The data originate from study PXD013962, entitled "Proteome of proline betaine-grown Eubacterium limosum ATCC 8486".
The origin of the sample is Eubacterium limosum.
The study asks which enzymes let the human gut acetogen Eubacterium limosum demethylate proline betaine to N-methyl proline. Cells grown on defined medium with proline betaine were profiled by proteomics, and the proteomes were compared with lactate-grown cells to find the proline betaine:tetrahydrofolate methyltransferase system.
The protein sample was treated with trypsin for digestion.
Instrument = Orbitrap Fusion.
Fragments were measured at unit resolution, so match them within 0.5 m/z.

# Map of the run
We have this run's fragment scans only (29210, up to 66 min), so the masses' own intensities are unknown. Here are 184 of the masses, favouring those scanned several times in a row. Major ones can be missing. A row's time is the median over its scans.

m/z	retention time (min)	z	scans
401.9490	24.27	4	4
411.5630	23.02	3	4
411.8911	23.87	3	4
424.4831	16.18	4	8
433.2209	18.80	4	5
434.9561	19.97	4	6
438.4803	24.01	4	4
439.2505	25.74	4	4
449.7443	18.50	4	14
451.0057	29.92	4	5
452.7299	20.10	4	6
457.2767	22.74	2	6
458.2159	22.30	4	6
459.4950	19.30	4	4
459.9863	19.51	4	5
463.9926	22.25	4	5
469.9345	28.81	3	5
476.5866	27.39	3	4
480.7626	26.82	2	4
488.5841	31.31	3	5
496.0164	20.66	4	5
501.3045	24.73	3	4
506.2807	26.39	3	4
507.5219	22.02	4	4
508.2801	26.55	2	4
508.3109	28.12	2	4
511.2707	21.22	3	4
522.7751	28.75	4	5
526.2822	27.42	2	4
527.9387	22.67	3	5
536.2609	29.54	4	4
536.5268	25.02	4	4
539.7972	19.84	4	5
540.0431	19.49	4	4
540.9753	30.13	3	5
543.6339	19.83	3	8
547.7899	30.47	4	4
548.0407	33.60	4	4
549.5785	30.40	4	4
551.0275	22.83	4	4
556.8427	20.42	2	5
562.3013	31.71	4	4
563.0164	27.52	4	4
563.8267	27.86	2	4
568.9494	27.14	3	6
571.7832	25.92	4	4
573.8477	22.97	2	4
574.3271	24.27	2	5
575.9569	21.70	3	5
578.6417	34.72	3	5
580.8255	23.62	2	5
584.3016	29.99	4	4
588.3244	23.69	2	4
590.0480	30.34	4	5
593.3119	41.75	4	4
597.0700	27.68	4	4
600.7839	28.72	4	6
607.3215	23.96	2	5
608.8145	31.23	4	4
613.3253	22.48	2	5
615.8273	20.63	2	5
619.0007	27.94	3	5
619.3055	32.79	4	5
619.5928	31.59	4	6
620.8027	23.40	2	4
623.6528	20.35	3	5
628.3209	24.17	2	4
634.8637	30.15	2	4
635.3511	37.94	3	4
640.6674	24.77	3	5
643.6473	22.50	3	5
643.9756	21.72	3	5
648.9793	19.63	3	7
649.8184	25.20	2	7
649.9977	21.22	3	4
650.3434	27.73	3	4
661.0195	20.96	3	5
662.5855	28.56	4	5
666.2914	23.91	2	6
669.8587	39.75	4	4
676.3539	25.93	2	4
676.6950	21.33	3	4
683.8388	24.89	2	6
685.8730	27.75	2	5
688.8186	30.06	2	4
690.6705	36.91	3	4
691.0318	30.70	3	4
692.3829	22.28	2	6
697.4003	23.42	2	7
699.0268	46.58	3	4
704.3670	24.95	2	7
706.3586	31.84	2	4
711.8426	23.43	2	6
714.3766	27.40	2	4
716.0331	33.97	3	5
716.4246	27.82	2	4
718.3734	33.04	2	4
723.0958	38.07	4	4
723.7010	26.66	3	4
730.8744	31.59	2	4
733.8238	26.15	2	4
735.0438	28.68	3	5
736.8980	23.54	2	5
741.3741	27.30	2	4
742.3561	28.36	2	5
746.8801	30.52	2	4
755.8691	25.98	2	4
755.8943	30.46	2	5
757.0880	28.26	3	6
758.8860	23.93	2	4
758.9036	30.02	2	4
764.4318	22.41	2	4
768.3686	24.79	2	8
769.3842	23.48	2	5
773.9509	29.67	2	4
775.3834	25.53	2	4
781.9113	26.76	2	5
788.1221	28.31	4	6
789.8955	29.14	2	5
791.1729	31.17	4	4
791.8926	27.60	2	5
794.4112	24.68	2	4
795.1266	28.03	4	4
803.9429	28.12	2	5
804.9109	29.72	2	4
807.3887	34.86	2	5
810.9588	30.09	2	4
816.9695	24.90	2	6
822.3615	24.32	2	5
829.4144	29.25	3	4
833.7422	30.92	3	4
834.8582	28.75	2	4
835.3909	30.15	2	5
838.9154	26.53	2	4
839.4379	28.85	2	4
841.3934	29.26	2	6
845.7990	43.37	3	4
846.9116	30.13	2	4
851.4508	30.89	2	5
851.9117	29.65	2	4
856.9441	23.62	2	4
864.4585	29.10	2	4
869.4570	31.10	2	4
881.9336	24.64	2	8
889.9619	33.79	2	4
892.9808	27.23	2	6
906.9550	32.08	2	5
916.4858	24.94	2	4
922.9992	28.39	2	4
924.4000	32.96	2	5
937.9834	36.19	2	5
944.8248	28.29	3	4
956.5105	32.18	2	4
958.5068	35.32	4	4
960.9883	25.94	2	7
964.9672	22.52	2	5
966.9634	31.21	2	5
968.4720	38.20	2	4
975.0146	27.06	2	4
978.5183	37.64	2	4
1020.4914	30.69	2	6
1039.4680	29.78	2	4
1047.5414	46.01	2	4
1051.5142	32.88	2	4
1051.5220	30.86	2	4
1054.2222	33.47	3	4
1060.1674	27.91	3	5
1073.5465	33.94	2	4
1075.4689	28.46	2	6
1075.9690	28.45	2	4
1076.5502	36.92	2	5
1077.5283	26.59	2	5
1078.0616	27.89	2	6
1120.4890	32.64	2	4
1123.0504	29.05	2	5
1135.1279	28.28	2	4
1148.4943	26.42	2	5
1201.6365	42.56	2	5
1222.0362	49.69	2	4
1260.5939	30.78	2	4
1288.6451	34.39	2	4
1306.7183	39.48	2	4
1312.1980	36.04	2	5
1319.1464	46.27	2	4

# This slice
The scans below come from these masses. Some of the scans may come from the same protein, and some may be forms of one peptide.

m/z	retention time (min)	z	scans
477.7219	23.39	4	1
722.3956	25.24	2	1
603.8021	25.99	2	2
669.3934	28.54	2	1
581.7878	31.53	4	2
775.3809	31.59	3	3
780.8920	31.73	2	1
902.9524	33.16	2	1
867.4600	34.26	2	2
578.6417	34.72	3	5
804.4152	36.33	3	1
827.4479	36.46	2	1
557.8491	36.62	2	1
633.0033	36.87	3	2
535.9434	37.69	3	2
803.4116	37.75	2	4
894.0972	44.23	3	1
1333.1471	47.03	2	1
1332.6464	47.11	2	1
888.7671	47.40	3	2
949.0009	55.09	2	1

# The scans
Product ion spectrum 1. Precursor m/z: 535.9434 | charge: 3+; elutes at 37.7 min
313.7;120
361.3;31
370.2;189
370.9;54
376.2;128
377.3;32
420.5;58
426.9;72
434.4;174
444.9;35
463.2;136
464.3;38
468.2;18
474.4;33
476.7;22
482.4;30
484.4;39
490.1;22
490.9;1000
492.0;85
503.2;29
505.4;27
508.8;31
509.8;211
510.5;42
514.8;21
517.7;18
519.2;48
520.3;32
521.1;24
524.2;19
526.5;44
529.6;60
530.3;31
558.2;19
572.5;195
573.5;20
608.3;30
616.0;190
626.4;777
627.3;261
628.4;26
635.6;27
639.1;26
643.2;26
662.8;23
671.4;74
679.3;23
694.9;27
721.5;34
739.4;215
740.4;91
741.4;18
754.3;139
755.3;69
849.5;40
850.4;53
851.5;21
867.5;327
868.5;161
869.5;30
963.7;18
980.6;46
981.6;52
Assigned peaks:
376.2 y4+
463.2 y5+
626.4 y6+
313.7 y6++
739.4 y7+
370.2 y7++
426.9 y8++
484.4 y9++
671.4 y12++
754.3 b6+
867.5 b7+
434.4 b7++
980.6 b8+
490.9 b8++
572.5 b9++
616.0 b10++
694.9 b12++
377.3 y4+ iso1
627.3 y6+ iso1
740.4 y7+ iso1
755.3 b6+ iso1
868.5 b7+ iso1
Possible sequences:
  TYNLFDIIYSGTAK - near certain

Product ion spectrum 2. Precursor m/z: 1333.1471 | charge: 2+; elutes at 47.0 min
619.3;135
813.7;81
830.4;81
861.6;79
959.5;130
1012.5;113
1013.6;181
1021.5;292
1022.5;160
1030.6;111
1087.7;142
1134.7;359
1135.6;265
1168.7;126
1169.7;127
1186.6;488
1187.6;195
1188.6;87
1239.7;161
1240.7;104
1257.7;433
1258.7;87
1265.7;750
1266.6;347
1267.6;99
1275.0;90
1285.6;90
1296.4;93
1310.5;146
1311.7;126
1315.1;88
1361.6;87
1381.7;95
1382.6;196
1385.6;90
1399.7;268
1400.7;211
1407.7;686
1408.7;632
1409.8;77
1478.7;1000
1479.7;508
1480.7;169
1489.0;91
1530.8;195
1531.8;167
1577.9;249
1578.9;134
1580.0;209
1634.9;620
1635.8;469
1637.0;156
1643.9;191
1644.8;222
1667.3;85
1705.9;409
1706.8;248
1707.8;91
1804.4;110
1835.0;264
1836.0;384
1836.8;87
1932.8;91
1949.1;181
Assigned peaks:
619.3 y5+
861.6 y7+
1021.5 y8+
1134.7 y9+
1265.7 y10+
1407.7 y12+
1478.7 y13+
1577.9 y14+
1634.9 y15+
1705.9 y16+
1835.0 y17+
830.4 b8+
959.5 b9+
1030.6 b10+
1186.6 b12+
1257.7 b13+
1399.7 b15+
1530.8 b16+
1643.9 b17+
1932.8 b19+
1012.5 b10-H2O+
1013.6 b10-NH3+
1169.7 b12-NH3+
1239.7 b13-H2O+
1381.7 b15-H2O+
1382.6 b15-NH3+
1022.5 y8+ iso1
1135.6 y9+ iso1
1187.6 b12+ iso1
1240.7 b13-H2O+ iso1
1258.7 b13+ iso1
1266.6 y10+ iso1
1400.7 b15+ iso1
1408.7 y12+ iso1
1479.7 y13+ iso1
1531.8 b16+ iso1
1578.9 y14+ iso1
1635.8 y15+ iso1
1644.8 b17+ iso1
1706.8 y16+ iso1
Possible sequences:
  TNMLADALEAGVAAAMLC[Carbamidomethyl]EIIQAC[Carbamidomethyl]K via the M+1 peak - near certain

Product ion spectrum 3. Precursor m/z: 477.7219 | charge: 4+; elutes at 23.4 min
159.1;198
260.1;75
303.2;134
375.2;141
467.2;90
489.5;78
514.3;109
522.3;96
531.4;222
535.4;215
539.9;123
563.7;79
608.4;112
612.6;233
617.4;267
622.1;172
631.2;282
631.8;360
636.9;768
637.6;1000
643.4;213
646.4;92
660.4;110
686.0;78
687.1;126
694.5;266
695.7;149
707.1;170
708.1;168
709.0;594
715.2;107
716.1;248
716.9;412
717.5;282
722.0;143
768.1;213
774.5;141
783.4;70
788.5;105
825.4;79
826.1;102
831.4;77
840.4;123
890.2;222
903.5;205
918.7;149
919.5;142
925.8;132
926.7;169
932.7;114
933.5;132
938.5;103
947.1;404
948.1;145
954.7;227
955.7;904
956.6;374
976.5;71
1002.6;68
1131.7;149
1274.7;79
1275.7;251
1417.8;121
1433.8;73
Assigned peaks: no assignments
Possible sequences: no reliable match

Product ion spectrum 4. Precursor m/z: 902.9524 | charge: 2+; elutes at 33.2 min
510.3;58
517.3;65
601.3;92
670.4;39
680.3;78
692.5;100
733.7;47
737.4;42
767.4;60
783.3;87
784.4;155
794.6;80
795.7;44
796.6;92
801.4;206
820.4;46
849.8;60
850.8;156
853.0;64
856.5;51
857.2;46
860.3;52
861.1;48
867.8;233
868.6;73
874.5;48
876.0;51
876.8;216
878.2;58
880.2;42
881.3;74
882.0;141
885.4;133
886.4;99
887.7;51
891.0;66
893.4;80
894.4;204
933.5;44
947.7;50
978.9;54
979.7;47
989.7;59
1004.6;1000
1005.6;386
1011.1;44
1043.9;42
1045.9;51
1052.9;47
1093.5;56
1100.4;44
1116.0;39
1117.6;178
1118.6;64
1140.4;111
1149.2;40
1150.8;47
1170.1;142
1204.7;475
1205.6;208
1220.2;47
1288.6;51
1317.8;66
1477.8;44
Assigned peaks:
517.3 y4+
680.3 y5+
794.6 y6+
1004.6 y8+
1117.6 y9+
1204.7 y10+
1317.8 y11+
1477.8 y12+
796.6 y13++
601.3 b5+
801.4 b7+
1288.6 b11+
670.4 b6-H2O+
783.3 b7-H2O+
784.4 b7-NH3+
795.7 y6+ iso1
1005.6 y8+ iso1
1118.6 y9+ iso1
1205.6 y10+ iso1
Possible sequences:
  NVNC[Carbamidomethyl]ISLPLNYLNDR - near certain

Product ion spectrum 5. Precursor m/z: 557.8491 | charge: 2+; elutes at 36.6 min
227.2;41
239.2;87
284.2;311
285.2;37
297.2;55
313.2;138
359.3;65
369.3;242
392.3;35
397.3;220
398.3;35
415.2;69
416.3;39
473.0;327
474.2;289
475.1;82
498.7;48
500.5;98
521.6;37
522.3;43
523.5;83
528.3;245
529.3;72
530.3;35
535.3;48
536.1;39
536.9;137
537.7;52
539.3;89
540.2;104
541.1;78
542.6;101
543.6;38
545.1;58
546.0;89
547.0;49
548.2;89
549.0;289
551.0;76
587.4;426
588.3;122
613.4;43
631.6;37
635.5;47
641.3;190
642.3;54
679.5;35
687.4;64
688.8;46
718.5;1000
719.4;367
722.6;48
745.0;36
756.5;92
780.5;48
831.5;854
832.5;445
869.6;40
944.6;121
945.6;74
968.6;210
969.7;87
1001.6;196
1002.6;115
Assigned peaks:
359.3 y3+
474.2 y4+
587.4 y5+
718.5 y6+
831.5 y7+
944.6 y8+
473.0 y8++
1001.6 y9+
284.2 b3+
397.3 b4+
528.3 b5+
641.3 b6+
756.5 b7+
869.6 b8+
968.6 b9+
369.3 a4+
613.4 a6+
549.0 precursor-H2O++
398.3 b4+ iso1
475.1 y4+ iso1
529.3 b5+ iso1
588.3 y5+ iso1
642.3 b6+ iso1
719.4 y6+ iso1
832.5 y7+ iso1
945.6 y8+ iso1
969.7 b9+ iso1
1002.6 y9+ iso1
Possible sequences:
  IGILMLDLVK - near certain

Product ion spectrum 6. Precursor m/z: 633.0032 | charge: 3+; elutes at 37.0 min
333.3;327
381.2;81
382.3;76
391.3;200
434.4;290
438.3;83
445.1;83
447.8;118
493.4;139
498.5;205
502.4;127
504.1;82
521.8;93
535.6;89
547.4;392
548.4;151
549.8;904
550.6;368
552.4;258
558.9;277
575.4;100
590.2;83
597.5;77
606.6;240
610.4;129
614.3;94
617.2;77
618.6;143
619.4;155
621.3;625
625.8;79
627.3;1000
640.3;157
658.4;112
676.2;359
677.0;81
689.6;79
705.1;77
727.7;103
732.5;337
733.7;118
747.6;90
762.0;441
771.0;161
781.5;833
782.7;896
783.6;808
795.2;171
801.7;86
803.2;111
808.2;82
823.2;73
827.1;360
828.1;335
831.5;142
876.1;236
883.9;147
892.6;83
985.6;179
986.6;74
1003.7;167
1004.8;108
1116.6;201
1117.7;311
Assigned peaks:
333.3 y3+
434.4 y4+
547.4 y5+
781.5 y7+
391.3 y7++
447.8 y8++
498.5 y9++
892.6 y17++
831.5 b8+
1003.7 b10+
502.4 b10++
1116.6 b11+
558.9 b11++
676.2 b13++
732.5 b14++
876.1 b17++
985.6 b10-H2O+
493.4 b10-H2O++
549.8 b11-H2O++
627.3 precursor-H2O+++
548.4 y5+ iso1
986.6 b10-H2O+ iso1
1004.8 b10+ iso1
Possible sequences:
  LPDTAYGLATIYAITGEK - near certain

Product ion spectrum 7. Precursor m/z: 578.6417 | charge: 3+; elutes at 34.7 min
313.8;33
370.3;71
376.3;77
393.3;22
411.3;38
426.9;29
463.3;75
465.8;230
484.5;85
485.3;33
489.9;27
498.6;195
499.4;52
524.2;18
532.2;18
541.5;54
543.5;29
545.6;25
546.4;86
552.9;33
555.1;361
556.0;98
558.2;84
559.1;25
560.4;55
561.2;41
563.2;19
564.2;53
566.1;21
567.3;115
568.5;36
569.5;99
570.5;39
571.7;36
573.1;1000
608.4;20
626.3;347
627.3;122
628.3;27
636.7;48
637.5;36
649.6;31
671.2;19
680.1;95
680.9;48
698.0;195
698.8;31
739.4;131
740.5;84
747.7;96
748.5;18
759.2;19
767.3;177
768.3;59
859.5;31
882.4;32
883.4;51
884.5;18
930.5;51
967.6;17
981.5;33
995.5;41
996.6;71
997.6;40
Against scan 1, the neutral mass is about 128.09 Da heavier. The peaks in common include scan 1's y4+, y5+, y6+, y7+, y7++, y8++ and y9++. Moved by the same mass, divided by the ion's charge: that scan's b6+ to 882.4 (b7+ here), b7+ to 995.5 (b8+ here), b7++ to 498.6 (b8++ here), b8++ to 555.1 (b9++ here), b10++ to 680.1 (b11++ here).
Assigned peaks:
376.3 y4+
463.3 y5+
626.3 y6+
739.4 y7+
370.3 y7++
426.9 y8++
967.6 y9+
484.5 y9++
558.2 y10++
393.3 b3+
882.4 b7+
995.5 b8+
498.6 b8++
555.1 b9++
680.1 b11++
627.3 y6+ iso1
Possible sequences:
  KTYNLFDIIYSGTAK - near certain

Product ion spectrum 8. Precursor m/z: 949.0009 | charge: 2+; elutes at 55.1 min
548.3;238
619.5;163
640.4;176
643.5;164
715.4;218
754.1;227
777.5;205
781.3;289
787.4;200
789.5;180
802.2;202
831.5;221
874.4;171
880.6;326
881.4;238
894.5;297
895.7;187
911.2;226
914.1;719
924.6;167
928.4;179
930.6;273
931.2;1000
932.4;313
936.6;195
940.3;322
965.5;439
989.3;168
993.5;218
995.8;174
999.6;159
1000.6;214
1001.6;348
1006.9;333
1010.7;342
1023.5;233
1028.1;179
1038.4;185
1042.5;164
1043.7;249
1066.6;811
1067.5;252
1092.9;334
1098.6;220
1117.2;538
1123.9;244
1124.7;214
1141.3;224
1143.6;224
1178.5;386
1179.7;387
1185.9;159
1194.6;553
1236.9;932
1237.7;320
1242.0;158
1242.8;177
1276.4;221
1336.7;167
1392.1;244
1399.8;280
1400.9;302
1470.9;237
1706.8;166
Assigned peaks:
781.3 y7+
894.5 y8+
1066.6 y10+
1179.7 y11+
1399.8 y13+
1470.9 y14+
831.5 b8+
1098.6 b11-H2O+
940.3 precursor-H2O++
895.7 y8+ iso1
1067.5 y10+ iso1
1400.9 y13+ iso1
Possible sequences:
  LPDTAYGLATIYAITGEK - very likely

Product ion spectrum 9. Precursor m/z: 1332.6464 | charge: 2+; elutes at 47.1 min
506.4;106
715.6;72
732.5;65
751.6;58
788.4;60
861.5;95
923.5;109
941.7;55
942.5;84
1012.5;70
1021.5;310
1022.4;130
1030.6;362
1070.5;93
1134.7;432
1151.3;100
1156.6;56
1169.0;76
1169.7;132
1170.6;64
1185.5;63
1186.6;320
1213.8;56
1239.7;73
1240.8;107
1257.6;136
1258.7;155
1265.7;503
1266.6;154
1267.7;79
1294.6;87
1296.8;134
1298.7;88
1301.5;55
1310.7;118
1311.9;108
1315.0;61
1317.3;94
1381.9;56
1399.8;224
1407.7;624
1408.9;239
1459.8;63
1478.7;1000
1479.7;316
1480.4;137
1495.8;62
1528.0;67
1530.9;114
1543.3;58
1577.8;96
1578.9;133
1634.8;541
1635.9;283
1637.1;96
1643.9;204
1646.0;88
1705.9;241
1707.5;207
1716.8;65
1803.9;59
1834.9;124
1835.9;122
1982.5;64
Assigned peaks:
506.4 y4+
732.5 y6+
861.5 y7+
1021.5 y8+
1134.7 y9+
1265.7 y10+
1407.7 y12+
1478.7 y13+
1577.8 y14+
1634.8 y15+
1705.9 y16+
1834.9 y17+
1030.6 b10+
1186.6 b12+
1257.6 b13+
1399.8 b15+
1530.9 b16+
1643.9 b17+
1803.9 b18+
942.5 b9-NH3+
1012.5 b10-H2O+
1070.5 b11-NH3+
1169.7 b12-NH3+
1239.7 b13-H2O+
1310.7 b14-H2O+
1022.4 y8+ iso1
1170.6 b12-NH3+ iso1
1266.6 y10+ iso1
1408.9 y12+ iso1
1479.7 y13+ iso1
1635.9 y15+ iso1
1835.9 y17+ iso1
Possible sequences:
  TNMLADALEAGVAAAMLC[Carbamidomethyl]EIIQAC[Carbamidomethyl]K - near certain

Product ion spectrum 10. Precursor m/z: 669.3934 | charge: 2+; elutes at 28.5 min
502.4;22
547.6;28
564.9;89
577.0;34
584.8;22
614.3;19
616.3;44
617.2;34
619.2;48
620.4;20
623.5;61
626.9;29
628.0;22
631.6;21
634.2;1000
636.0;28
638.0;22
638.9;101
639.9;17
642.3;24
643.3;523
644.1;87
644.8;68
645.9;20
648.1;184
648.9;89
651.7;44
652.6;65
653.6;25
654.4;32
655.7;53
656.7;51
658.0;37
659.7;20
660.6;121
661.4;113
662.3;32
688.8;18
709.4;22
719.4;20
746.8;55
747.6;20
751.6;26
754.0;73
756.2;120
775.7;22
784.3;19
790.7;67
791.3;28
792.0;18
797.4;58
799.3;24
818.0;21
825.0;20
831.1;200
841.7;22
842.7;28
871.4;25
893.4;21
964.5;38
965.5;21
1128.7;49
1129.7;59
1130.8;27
Assigned peaks:
502.4 y4+
1129.7 y11+
719.4 b8-H2O+
660.6 precursor-H2O++
1130.8 y11+ iso1
Possible sequences:
  HAGATSIVVEILK - very likely

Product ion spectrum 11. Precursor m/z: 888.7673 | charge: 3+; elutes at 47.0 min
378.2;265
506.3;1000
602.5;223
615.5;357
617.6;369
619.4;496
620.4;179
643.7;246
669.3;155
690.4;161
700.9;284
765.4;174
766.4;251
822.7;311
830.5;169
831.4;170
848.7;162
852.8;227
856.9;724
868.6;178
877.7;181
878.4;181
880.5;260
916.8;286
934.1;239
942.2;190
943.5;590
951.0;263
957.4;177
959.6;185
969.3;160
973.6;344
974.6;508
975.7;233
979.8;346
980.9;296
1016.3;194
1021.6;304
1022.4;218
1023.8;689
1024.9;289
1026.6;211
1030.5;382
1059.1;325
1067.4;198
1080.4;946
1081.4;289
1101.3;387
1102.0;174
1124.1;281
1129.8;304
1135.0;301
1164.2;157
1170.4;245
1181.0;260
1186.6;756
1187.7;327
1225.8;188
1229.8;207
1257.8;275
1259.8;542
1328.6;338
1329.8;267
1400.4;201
Same neutral mass as scan 9, at another charge and at about the same time. Shared peaks include that scan's b10+, b12+, b13+, y4+ and y8+.
Assigned peaks:
378.2 y3+
506.3 y4+
619.4 y5+
1021.6 y8+
974.6 y18++
830.5 b8+
959.6 b9+
1030.5 b10+
1186.6 b12+
1257.8 b13+
1328.6 b14+
822.7 b17++
1023.8 b20++
1080.4 b21++
1259.8 b24++
620.4 y5+ iso1
1187.7 b12+ iso1
1329.8 b14+ iso1
Possible sequences:
  TNMLADALEAGVAAAMLC[Carbamidomethyl]EIIQAC[Carbamidomethyl]K - near certain

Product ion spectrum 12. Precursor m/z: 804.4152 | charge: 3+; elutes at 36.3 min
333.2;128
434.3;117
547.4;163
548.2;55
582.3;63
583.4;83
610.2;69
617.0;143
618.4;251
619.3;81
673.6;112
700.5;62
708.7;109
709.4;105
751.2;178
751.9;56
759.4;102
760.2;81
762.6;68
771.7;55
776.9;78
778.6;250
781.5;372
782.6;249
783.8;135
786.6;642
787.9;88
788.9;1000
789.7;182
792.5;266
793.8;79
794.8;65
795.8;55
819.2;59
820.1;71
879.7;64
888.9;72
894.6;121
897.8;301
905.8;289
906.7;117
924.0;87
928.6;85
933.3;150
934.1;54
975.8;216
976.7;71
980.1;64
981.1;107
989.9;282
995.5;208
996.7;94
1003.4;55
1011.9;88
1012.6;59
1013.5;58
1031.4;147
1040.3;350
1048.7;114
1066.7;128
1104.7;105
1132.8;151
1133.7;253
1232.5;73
Against scan 6, this peptide measures about 514.24 Da heavier. The peaks in common include that scan's y3+, y4+, y5+ and y7+. Moved by the same mass, divided by the ion's charge: scan 6's b10++ to 759.4 (b15++ here), b13++ to 933.3 (b18++ here), b14++ to 989.9 (b19++ here).
Assigned peaks:
333.2 y3+
434.3 y4+
547.4 y5+
618.4 y6+
781.5 y7+
894.6 y8+
1066.7 y10+
786.6 y15++
1012.6 b10+
1232.5 b12+
617.0 b12++
673.6 b13++
759.4 b15++
897.8 b17++
933.3 b18++
989.9 b19++
1040.3 b20++
924.0 b18-H2O++
995.5 y9+ or b10-NH3+
1048.7 y20++ or y10-H2O+
548.2 y5+ iso1
619.3 y6+ iso1
Possible sequences:
  DAEAKLPDTAYGLATIYAITGEK - near certain

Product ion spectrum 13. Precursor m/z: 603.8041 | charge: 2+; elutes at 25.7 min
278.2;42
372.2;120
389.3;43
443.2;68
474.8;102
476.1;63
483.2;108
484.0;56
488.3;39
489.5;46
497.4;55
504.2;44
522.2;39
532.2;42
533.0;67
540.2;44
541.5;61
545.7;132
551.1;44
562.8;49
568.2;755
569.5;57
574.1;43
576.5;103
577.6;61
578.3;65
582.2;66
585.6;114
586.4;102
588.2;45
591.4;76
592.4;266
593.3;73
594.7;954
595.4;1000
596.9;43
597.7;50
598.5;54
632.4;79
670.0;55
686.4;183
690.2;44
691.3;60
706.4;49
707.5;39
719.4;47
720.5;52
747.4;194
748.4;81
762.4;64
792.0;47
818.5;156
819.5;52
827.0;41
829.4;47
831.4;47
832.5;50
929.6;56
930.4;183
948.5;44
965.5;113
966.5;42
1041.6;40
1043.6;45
Assigned peaks:
632.4 y5+
747.4 y6+
965.5 y8+
483.2 y8++
948.5 y8-NH3+
372.2 b3-NH3+
1043.6 b9-NH3+
818.5 y7+ or b7+
594.7 precursor-H2O++
748.4 y6+ iso1
966.5 y8+ iso1
Possible sequences:
  QLFADDQLEK - near certain

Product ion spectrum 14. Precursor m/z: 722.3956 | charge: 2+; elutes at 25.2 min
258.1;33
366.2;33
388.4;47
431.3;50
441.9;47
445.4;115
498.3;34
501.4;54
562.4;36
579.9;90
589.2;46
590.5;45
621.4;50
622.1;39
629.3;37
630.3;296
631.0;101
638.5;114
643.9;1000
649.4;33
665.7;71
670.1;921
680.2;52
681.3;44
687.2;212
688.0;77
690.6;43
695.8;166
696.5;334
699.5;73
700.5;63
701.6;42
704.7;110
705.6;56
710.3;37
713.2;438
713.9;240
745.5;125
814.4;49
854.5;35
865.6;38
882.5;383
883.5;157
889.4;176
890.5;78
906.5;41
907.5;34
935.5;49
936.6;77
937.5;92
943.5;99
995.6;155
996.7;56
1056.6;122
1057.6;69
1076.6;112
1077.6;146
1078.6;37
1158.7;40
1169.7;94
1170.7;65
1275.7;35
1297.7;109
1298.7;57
Assigned peaks:
388.4 y3+
501.4 y4+
745.5 y6+
882.5 y7+
441.9 y7++
995.6 y8+
498.3 y8++
1158.7 y9+
579.9 y9++
562.4 b5+
699.5 b6+
814.4 b7+
943.5 b8+
1056.6 b9+
1169.7 b10+
1297.7 b11+
865.6 y7-NH3+
431.3 b4-H2O+
630.3 y5+ or y10++
713.2 precursor-H2O++
883.5 y7+ iso1
996.7 y8+ iso1
1057.6 b9+ iso1
1170.7 b10+ iso1
1298.7 b11+ iso1
Possible sequences:
  LATYLHDEILQK - near certain

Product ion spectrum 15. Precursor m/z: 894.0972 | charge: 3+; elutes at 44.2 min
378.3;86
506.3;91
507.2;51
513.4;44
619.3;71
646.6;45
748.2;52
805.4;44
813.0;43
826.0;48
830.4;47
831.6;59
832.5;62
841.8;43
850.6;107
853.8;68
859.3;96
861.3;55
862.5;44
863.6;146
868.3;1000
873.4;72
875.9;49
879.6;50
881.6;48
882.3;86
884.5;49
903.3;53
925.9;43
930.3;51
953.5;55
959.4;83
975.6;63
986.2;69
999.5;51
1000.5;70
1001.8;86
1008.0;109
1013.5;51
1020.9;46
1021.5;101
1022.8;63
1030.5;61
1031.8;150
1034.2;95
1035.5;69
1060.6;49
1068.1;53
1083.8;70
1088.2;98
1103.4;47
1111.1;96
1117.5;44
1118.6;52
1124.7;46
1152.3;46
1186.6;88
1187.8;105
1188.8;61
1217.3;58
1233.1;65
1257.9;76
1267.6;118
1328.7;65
Compared with scan 11, this peptide measures about 15.99 Da heavier. Shared peaks include scan 11's b9+, b10+, b12+, b14+, y3+, y4+, y5+ and y8+. Moved by the same mass, divided by the ion's charge: scan 11's b20++ to 1031.8, b21++ to 1088.2, b24++ to 1267.6.
Assigned peaks:
378.3 y3+
506.3 y4+
619.3 y5+
1021.5 y8+
826.0 y15++
1111.1 y21++
1233.1 y23++
959.4 b9+
1030.5 b10+
1186.6 b12+
1328.7 b14+
1031.8 b20++
1088.2 b21++
1152.3 b22++
1187.8 b23++
1267.6 b24++
513.4 b5-H2O+
1013.5 b10-NH3+
Possible sequences:
  TNMLADALEAGVAAAM[Oxidation]LC[Carbamidomethyl]EIIQAC[Carbamidomethyl]K - near certain

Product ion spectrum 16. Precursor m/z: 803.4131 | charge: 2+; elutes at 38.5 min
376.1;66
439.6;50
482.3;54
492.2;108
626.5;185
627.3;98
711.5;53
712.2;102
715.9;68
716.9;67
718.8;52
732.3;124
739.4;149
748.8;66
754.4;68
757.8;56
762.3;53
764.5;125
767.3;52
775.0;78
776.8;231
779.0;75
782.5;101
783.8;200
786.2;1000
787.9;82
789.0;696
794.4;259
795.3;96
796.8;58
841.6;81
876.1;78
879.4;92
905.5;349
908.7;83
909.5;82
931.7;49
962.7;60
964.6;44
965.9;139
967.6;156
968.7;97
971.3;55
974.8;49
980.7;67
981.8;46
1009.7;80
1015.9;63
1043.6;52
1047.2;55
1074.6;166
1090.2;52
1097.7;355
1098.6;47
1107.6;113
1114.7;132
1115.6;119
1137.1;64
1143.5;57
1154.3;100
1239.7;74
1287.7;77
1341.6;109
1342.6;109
Same neutral mass as scan 1, at another charge. Shared peaks include that scan's b6+, b8+, y6+ and y7+.
Assigned peaks:
626.5 y6+
739.4 y7+
967.6 y9+
1114.7 y10+
1341.6 y12+
492.2 b4+
754.4 b6+
980.7 b8+
1143.5 b9+
1287.7 b11+
962.7 b8-H2O+
794.4 precursor-H2O++
627.3 y6+ iso1
968.7 y9+ iso1
981.8 b8+ iso1
1342.6 y12+ iso1
Possible sequences:
  TYNLFDIIYSGTAK - near certain

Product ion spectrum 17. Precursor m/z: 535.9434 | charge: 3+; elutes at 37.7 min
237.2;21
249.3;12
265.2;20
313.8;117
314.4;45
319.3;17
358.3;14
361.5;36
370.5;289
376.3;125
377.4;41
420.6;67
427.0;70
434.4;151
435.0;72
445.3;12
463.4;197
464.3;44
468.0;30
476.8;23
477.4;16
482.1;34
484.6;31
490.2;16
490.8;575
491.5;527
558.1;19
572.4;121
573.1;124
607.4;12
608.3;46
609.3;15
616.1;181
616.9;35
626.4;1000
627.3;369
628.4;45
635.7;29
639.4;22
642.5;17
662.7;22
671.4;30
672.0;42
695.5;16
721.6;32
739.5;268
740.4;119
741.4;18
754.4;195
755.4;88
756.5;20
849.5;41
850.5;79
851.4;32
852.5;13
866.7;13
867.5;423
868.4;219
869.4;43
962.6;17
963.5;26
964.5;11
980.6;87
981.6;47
The same precursor as scan 1 and at about the same time. Shared peaks include that scan's y5+, y6+, y6++, y7+, y7++, y8++, y9++ and y12++.
Assigned peaks:
376.3 y4+
463.4 y5+
626.4 y6+
313.8 y6++
739.5 y7+
370.5 y7++
427.0 y8++
484.6 y9++
671.4 y12++
639.4 b5+
754.4 b6+
867.5 b7+
434.4 b7++
980.6 b8+
490.8 b8++
572.4 b9++
616.1 b10++
608.3 y6-H2O+
849.5 b7-H2O+
850.5 b7-NH3+
963.5 b8-NH3+
237.2 a2+
377.4 y4+ iso1
609.3 y6-H2O+ iso1
627.3 y6+ iso1
740.4 y7+ iso1
755.4 b6+ iso1
851.4 b7-NH3+ iso1
868.4 b7+ iso1
964.5 b8-NH3+ iso1
981.6 b8+ iso1
Possible sequences:
  TYNLFDIIYSGTAK - near certain

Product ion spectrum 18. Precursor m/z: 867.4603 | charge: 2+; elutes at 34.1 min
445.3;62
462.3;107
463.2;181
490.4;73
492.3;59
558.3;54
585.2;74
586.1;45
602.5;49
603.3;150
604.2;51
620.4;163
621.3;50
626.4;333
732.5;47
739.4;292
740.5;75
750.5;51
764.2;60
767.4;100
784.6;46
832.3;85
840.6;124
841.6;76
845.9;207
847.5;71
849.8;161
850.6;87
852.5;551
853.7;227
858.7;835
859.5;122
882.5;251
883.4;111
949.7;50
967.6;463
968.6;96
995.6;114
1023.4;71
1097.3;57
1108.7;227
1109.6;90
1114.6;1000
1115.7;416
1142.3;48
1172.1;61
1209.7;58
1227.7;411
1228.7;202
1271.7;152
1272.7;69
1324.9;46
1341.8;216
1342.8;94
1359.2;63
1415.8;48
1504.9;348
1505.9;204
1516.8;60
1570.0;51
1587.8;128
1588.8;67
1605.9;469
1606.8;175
Same neutral mass as scan 7, at another charge. The peaks in common include scan 7's b7+, b8+, y5+, y6+, y7+ and y9+.
Assigned peaks:
463.2 y5+
626.4 y6+
739.4 y7+
852.5 y8+
967.6 y9+
1114.6 y10+
1227.7 y11+
1341.8 y12+
1504.9 y13+
1605.9 y14+
620.4 b5+
767.4 b6+
882.5 b7+
995.6 b8+
1108.7 b9+
1271.7 b10+
1415.8 b12+
1516.8 b13+
1587.8 b14+
445.3 y5-H2O+
949.7 y9-H2O+
1209.7 y11-H2O+
490.4 b4-NH3+
602.5 b5-H2O+
603.3 b5-NH3+
750.5 b6-NH3+
858.7 precursor-H2O++
604.2 b5-NH3+ iso1
621.3 b5+ iso1
740.5 y7+ iso1
853.7 y8+ iso1
883.4 b7+ iso1
968.6 y9+ iso1
1109.6 b9+ iso1
1115.7 y10+ iso1
1228.7 y11+ iso1
1272.7 b10+ iso1
1342.8 y12+ iso1
1505.9 y13+ iso1
1606.8 y14+ iso1
Possible sequences:
  KTYNLFDIIYSGTAK - near certain

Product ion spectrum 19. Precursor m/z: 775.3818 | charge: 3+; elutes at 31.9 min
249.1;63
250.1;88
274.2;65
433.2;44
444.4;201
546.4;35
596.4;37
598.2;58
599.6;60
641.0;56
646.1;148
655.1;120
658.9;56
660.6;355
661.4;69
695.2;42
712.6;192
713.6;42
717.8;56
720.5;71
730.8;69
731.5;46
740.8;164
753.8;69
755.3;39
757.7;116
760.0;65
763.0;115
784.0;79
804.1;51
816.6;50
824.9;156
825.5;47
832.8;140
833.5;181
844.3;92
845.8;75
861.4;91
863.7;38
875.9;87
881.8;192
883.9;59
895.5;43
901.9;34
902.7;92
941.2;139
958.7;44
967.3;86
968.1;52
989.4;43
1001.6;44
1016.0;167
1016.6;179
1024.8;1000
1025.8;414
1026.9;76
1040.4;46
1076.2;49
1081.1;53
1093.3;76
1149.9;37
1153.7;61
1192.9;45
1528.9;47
Assigned peaks:
274.2 y2+
444.4 y4+
660.6 y6+
844.3 y8+
1016.6 y10+
881.8 y16++
967.3 y18++
1024.8 y19++
1081.1 y20++
655.1 b11++
712.6 b12++
740.8 b13++
941.2 b17++
546.4 b5-NH3+
596.4 b10-H2O++
646.1 b11-H2O++
832.8 y15++ or b15++
1016.0 y19-H2O++ or y19-NH3++
661.4 y6+ iso1
Possible sequences:
  YLDGNPHPEWVDGALTDAVVR - near certain

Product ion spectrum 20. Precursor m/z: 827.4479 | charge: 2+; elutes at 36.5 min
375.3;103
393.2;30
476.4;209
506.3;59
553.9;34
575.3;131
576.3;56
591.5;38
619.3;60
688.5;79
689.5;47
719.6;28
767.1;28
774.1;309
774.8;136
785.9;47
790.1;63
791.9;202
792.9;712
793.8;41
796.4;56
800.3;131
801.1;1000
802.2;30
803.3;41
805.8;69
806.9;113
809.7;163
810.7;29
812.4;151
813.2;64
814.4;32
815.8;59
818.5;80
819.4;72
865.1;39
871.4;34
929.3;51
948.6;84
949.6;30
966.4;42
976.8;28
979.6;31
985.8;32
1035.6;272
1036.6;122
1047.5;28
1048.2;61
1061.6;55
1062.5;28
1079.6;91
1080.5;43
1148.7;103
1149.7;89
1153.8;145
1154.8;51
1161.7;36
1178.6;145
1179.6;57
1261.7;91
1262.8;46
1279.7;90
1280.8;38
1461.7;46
Assigned peaks:
375.3 y3+
476.4 y4+
575.3 y5+
948.6 y8+
1035.6 y9+
1148.7 y10+
1261.7 y11+
393.2 b3+
506.3 b4+
619.3 b5+
966.4 b8+
1079.6 b9+
1178.6 b10+
1279.7 b11+
1061.6 b9-H2O+
1161.7 b10-NH3+
591.5 a5+
576.3 y5+ iso1
1036.6 y9+ iso1
1080.5 b9+ iso1
1149.7 y10+ iso1
1179.6 b10+ iso1
1262.8 y11+ iso1
1280.8 b11+ iso1
Possible sequences:
  YTQILSEMLVTSLR - near certain

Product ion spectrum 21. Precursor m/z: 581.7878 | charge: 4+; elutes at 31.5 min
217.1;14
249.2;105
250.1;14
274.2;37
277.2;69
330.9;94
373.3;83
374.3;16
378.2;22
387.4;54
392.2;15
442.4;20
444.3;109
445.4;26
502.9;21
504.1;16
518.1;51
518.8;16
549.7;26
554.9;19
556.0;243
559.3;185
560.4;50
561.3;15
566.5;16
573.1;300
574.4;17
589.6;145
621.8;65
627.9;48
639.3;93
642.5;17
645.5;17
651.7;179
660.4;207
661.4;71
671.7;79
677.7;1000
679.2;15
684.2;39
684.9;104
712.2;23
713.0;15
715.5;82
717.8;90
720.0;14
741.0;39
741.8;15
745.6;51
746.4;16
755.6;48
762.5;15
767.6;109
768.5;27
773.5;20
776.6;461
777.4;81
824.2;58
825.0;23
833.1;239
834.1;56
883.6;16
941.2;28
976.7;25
The same neutral mass as scan 19, in a different charge state and at about the same time. Recurring here: that scan's b13++, y2+, y4+ and y6+.
Assigned peaks:
274.2 y2+
373.3 y3+
444.3 y4+
559.3 y5+
660.4 y6+
773.5 y7+
387.4 y7++
651.7 y12++
556.0 y15+++
277.2 b2+
741.0 b13++
776.6 b14++
976.7 b18++
677.7 y19-H2O+++
767.6 b14-H2O++
249.2 a2+
330.9 y6++ or b6++
833.1 y15++ or b15++
374.3 y3+ iso1
445.4 y4+ iso1
560.4 y5+ iso1
661.4 y6+ iso1
Possible sequences:
  YLDGNPHPEWVDGALTDAVVR - near certain

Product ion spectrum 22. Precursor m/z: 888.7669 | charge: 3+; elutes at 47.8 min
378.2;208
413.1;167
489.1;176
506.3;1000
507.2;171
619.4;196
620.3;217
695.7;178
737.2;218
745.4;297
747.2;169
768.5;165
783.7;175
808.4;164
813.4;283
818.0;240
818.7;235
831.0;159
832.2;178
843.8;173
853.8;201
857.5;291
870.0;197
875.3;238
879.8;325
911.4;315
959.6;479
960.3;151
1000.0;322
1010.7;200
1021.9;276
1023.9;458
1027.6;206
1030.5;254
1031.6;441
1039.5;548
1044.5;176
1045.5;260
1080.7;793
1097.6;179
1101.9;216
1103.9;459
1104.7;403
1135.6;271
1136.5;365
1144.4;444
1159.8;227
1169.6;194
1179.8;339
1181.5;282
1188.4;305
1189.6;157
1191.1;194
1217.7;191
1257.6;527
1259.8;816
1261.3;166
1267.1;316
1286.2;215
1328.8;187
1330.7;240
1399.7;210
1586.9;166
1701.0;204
The same neutral mass as scan 9, at another charge. Recurring here: that scan's b10+, b13+, b15+ and y4+.
Assigned peaks:
378.2 y3+
506.3 y4+
619.4 y5+
818.0 y15++
853.8 y16++
1159.8 y22++
959.6 b9+
1030.5 b10+
1257.6 b13+
1328.8 b14+
1399.7 b15+
1023.9 b20++
1144.4 b22++
1179.8 b23++
1259.8 b24++
813.4 b8-NH3+ or b17-H2O++
507.2 y4+ iso1
Possible sequences:
  TNMLADALEAGVAAAMLC[Carbamidomethyl]EIIQAC[Carbamidomethyl]K - very likely

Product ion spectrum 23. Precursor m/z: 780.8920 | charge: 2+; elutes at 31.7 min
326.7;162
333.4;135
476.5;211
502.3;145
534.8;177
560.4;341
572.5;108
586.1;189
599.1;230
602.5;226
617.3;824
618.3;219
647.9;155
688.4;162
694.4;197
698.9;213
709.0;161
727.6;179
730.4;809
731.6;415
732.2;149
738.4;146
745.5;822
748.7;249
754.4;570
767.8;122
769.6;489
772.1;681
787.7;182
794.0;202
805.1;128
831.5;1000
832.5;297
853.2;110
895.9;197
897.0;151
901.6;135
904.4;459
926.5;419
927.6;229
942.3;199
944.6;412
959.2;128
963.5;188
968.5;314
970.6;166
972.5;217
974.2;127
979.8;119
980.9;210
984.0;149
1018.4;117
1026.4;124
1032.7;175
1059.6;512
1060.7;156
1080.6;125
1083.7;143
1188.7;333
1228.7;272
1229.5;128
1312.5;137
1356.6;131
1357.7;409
Assigned peaks:
560.4 y5+
831.5 y8+
944.6 y9+
1059.6 y10+
1188.7 y11+
709.0 y13++
502.3 b5+
1228.7 b12+
1357.7 b13+
926.5 b9-H2O+
617.3 b6+ or y6+
730.4 y7+ or b7+
772.1 precursor-H2O++
832.5 y8+ iso1
927.6 b9-H2O+ iso1
1060.7 y10+ iso1
1229.5 b12+ iso1
Possible sequences:
  SGDLEDLTLGNIEGK - near certain

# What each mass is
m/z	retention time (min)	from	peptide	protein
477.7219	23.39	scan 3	no label	-
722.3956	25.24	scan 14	LATYLHDEILQK	ATP-binding protein (A0AAC9QUC8)
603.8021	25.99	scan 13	QLFADDQLEK	ATP-binding protein (A0AAC9QUC8)
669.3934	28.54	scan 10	HAGATSIVVEILK	ATP-binding protein (A0AAC9QUC8)
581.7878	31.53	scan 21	YLDGNPHPEWVDGALTDAVVR	acsB
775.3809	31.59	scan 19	YLDGNPHPEWVDGALTDAVVR	acsB
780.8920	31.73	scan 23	SGDLEDLTLGNIEGK	ATP-binding protein (A0AAC9QUC8)
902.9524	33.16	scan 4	NVNC[Carbamidomethyl]ISLPLNYLNDR	ATP-binding protein (A0AAC9QUC8)
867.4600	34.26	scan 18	KTYNLFDIIYSGTAK	acsB
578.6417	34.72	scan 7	KTYNLFDIIYSGTAK	acsB
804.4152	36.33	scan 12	DAEAKLPDTAYGLATIYAITGEK	acsB
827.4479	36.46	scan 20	YTQILSEMLVTSLR	ATP-binding protein (A0AAC9QUC8)
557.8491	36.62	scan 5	IGILMLDLVK	ATP-binding protein (A0AAC9QUC8)
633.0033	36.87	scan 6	LPDTAYGLATIYAITGEK	acsB
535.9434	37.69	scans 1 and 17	TYNLFDIIYSGTAK	acsB
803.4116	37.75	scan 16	TYNLFDIIYSGTAK	acsB
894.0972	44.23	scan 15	TNMLADALEAGVAAAM[Oxidation]LC[Carbamidomethyl]EIIQAC[Carbamidomethyl]K	acsB
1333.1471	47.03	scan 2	TNMLADALEAGVAAAMLC[Carbamidomethyl]EIIQAC[Carbamidomethyl]K via the M+1 peak	acsB
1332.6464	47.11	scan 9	TNMLADALEAGVAAAMLC[Carbamidomethyl]EIIQAC[Carbamidomethyl]K	acsB
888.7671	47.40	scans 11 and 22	TNMLADALEAGVAAAMLC[Carbamidomethyl]EIIQAC[Carbamidomethyl]K	acsB
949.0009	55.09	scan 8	LPDTAYGLATIYAITGEK	acsB

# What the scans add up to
- Scans 1, 2, 6, 7, 8, 9, 11, 12, 15, 16, 17, 18, 19, 21 and 22: 6 peptides of CO-methylating acetyl-CoA synthase (acsB, A0AAC9W319). These scans cover residues 4-18, 37-59 and 80-125 of its 715 residues.
- Scans 4, 5, 10, 13, 14, 20 and 23: 7 peptides of ATP-binding protein (B2M23_09615, A0AAC9QUC8). These scans cover residues 320-339, 364-378, 392-406, 431-444, 479-490 and 592-604 of its 673 residues.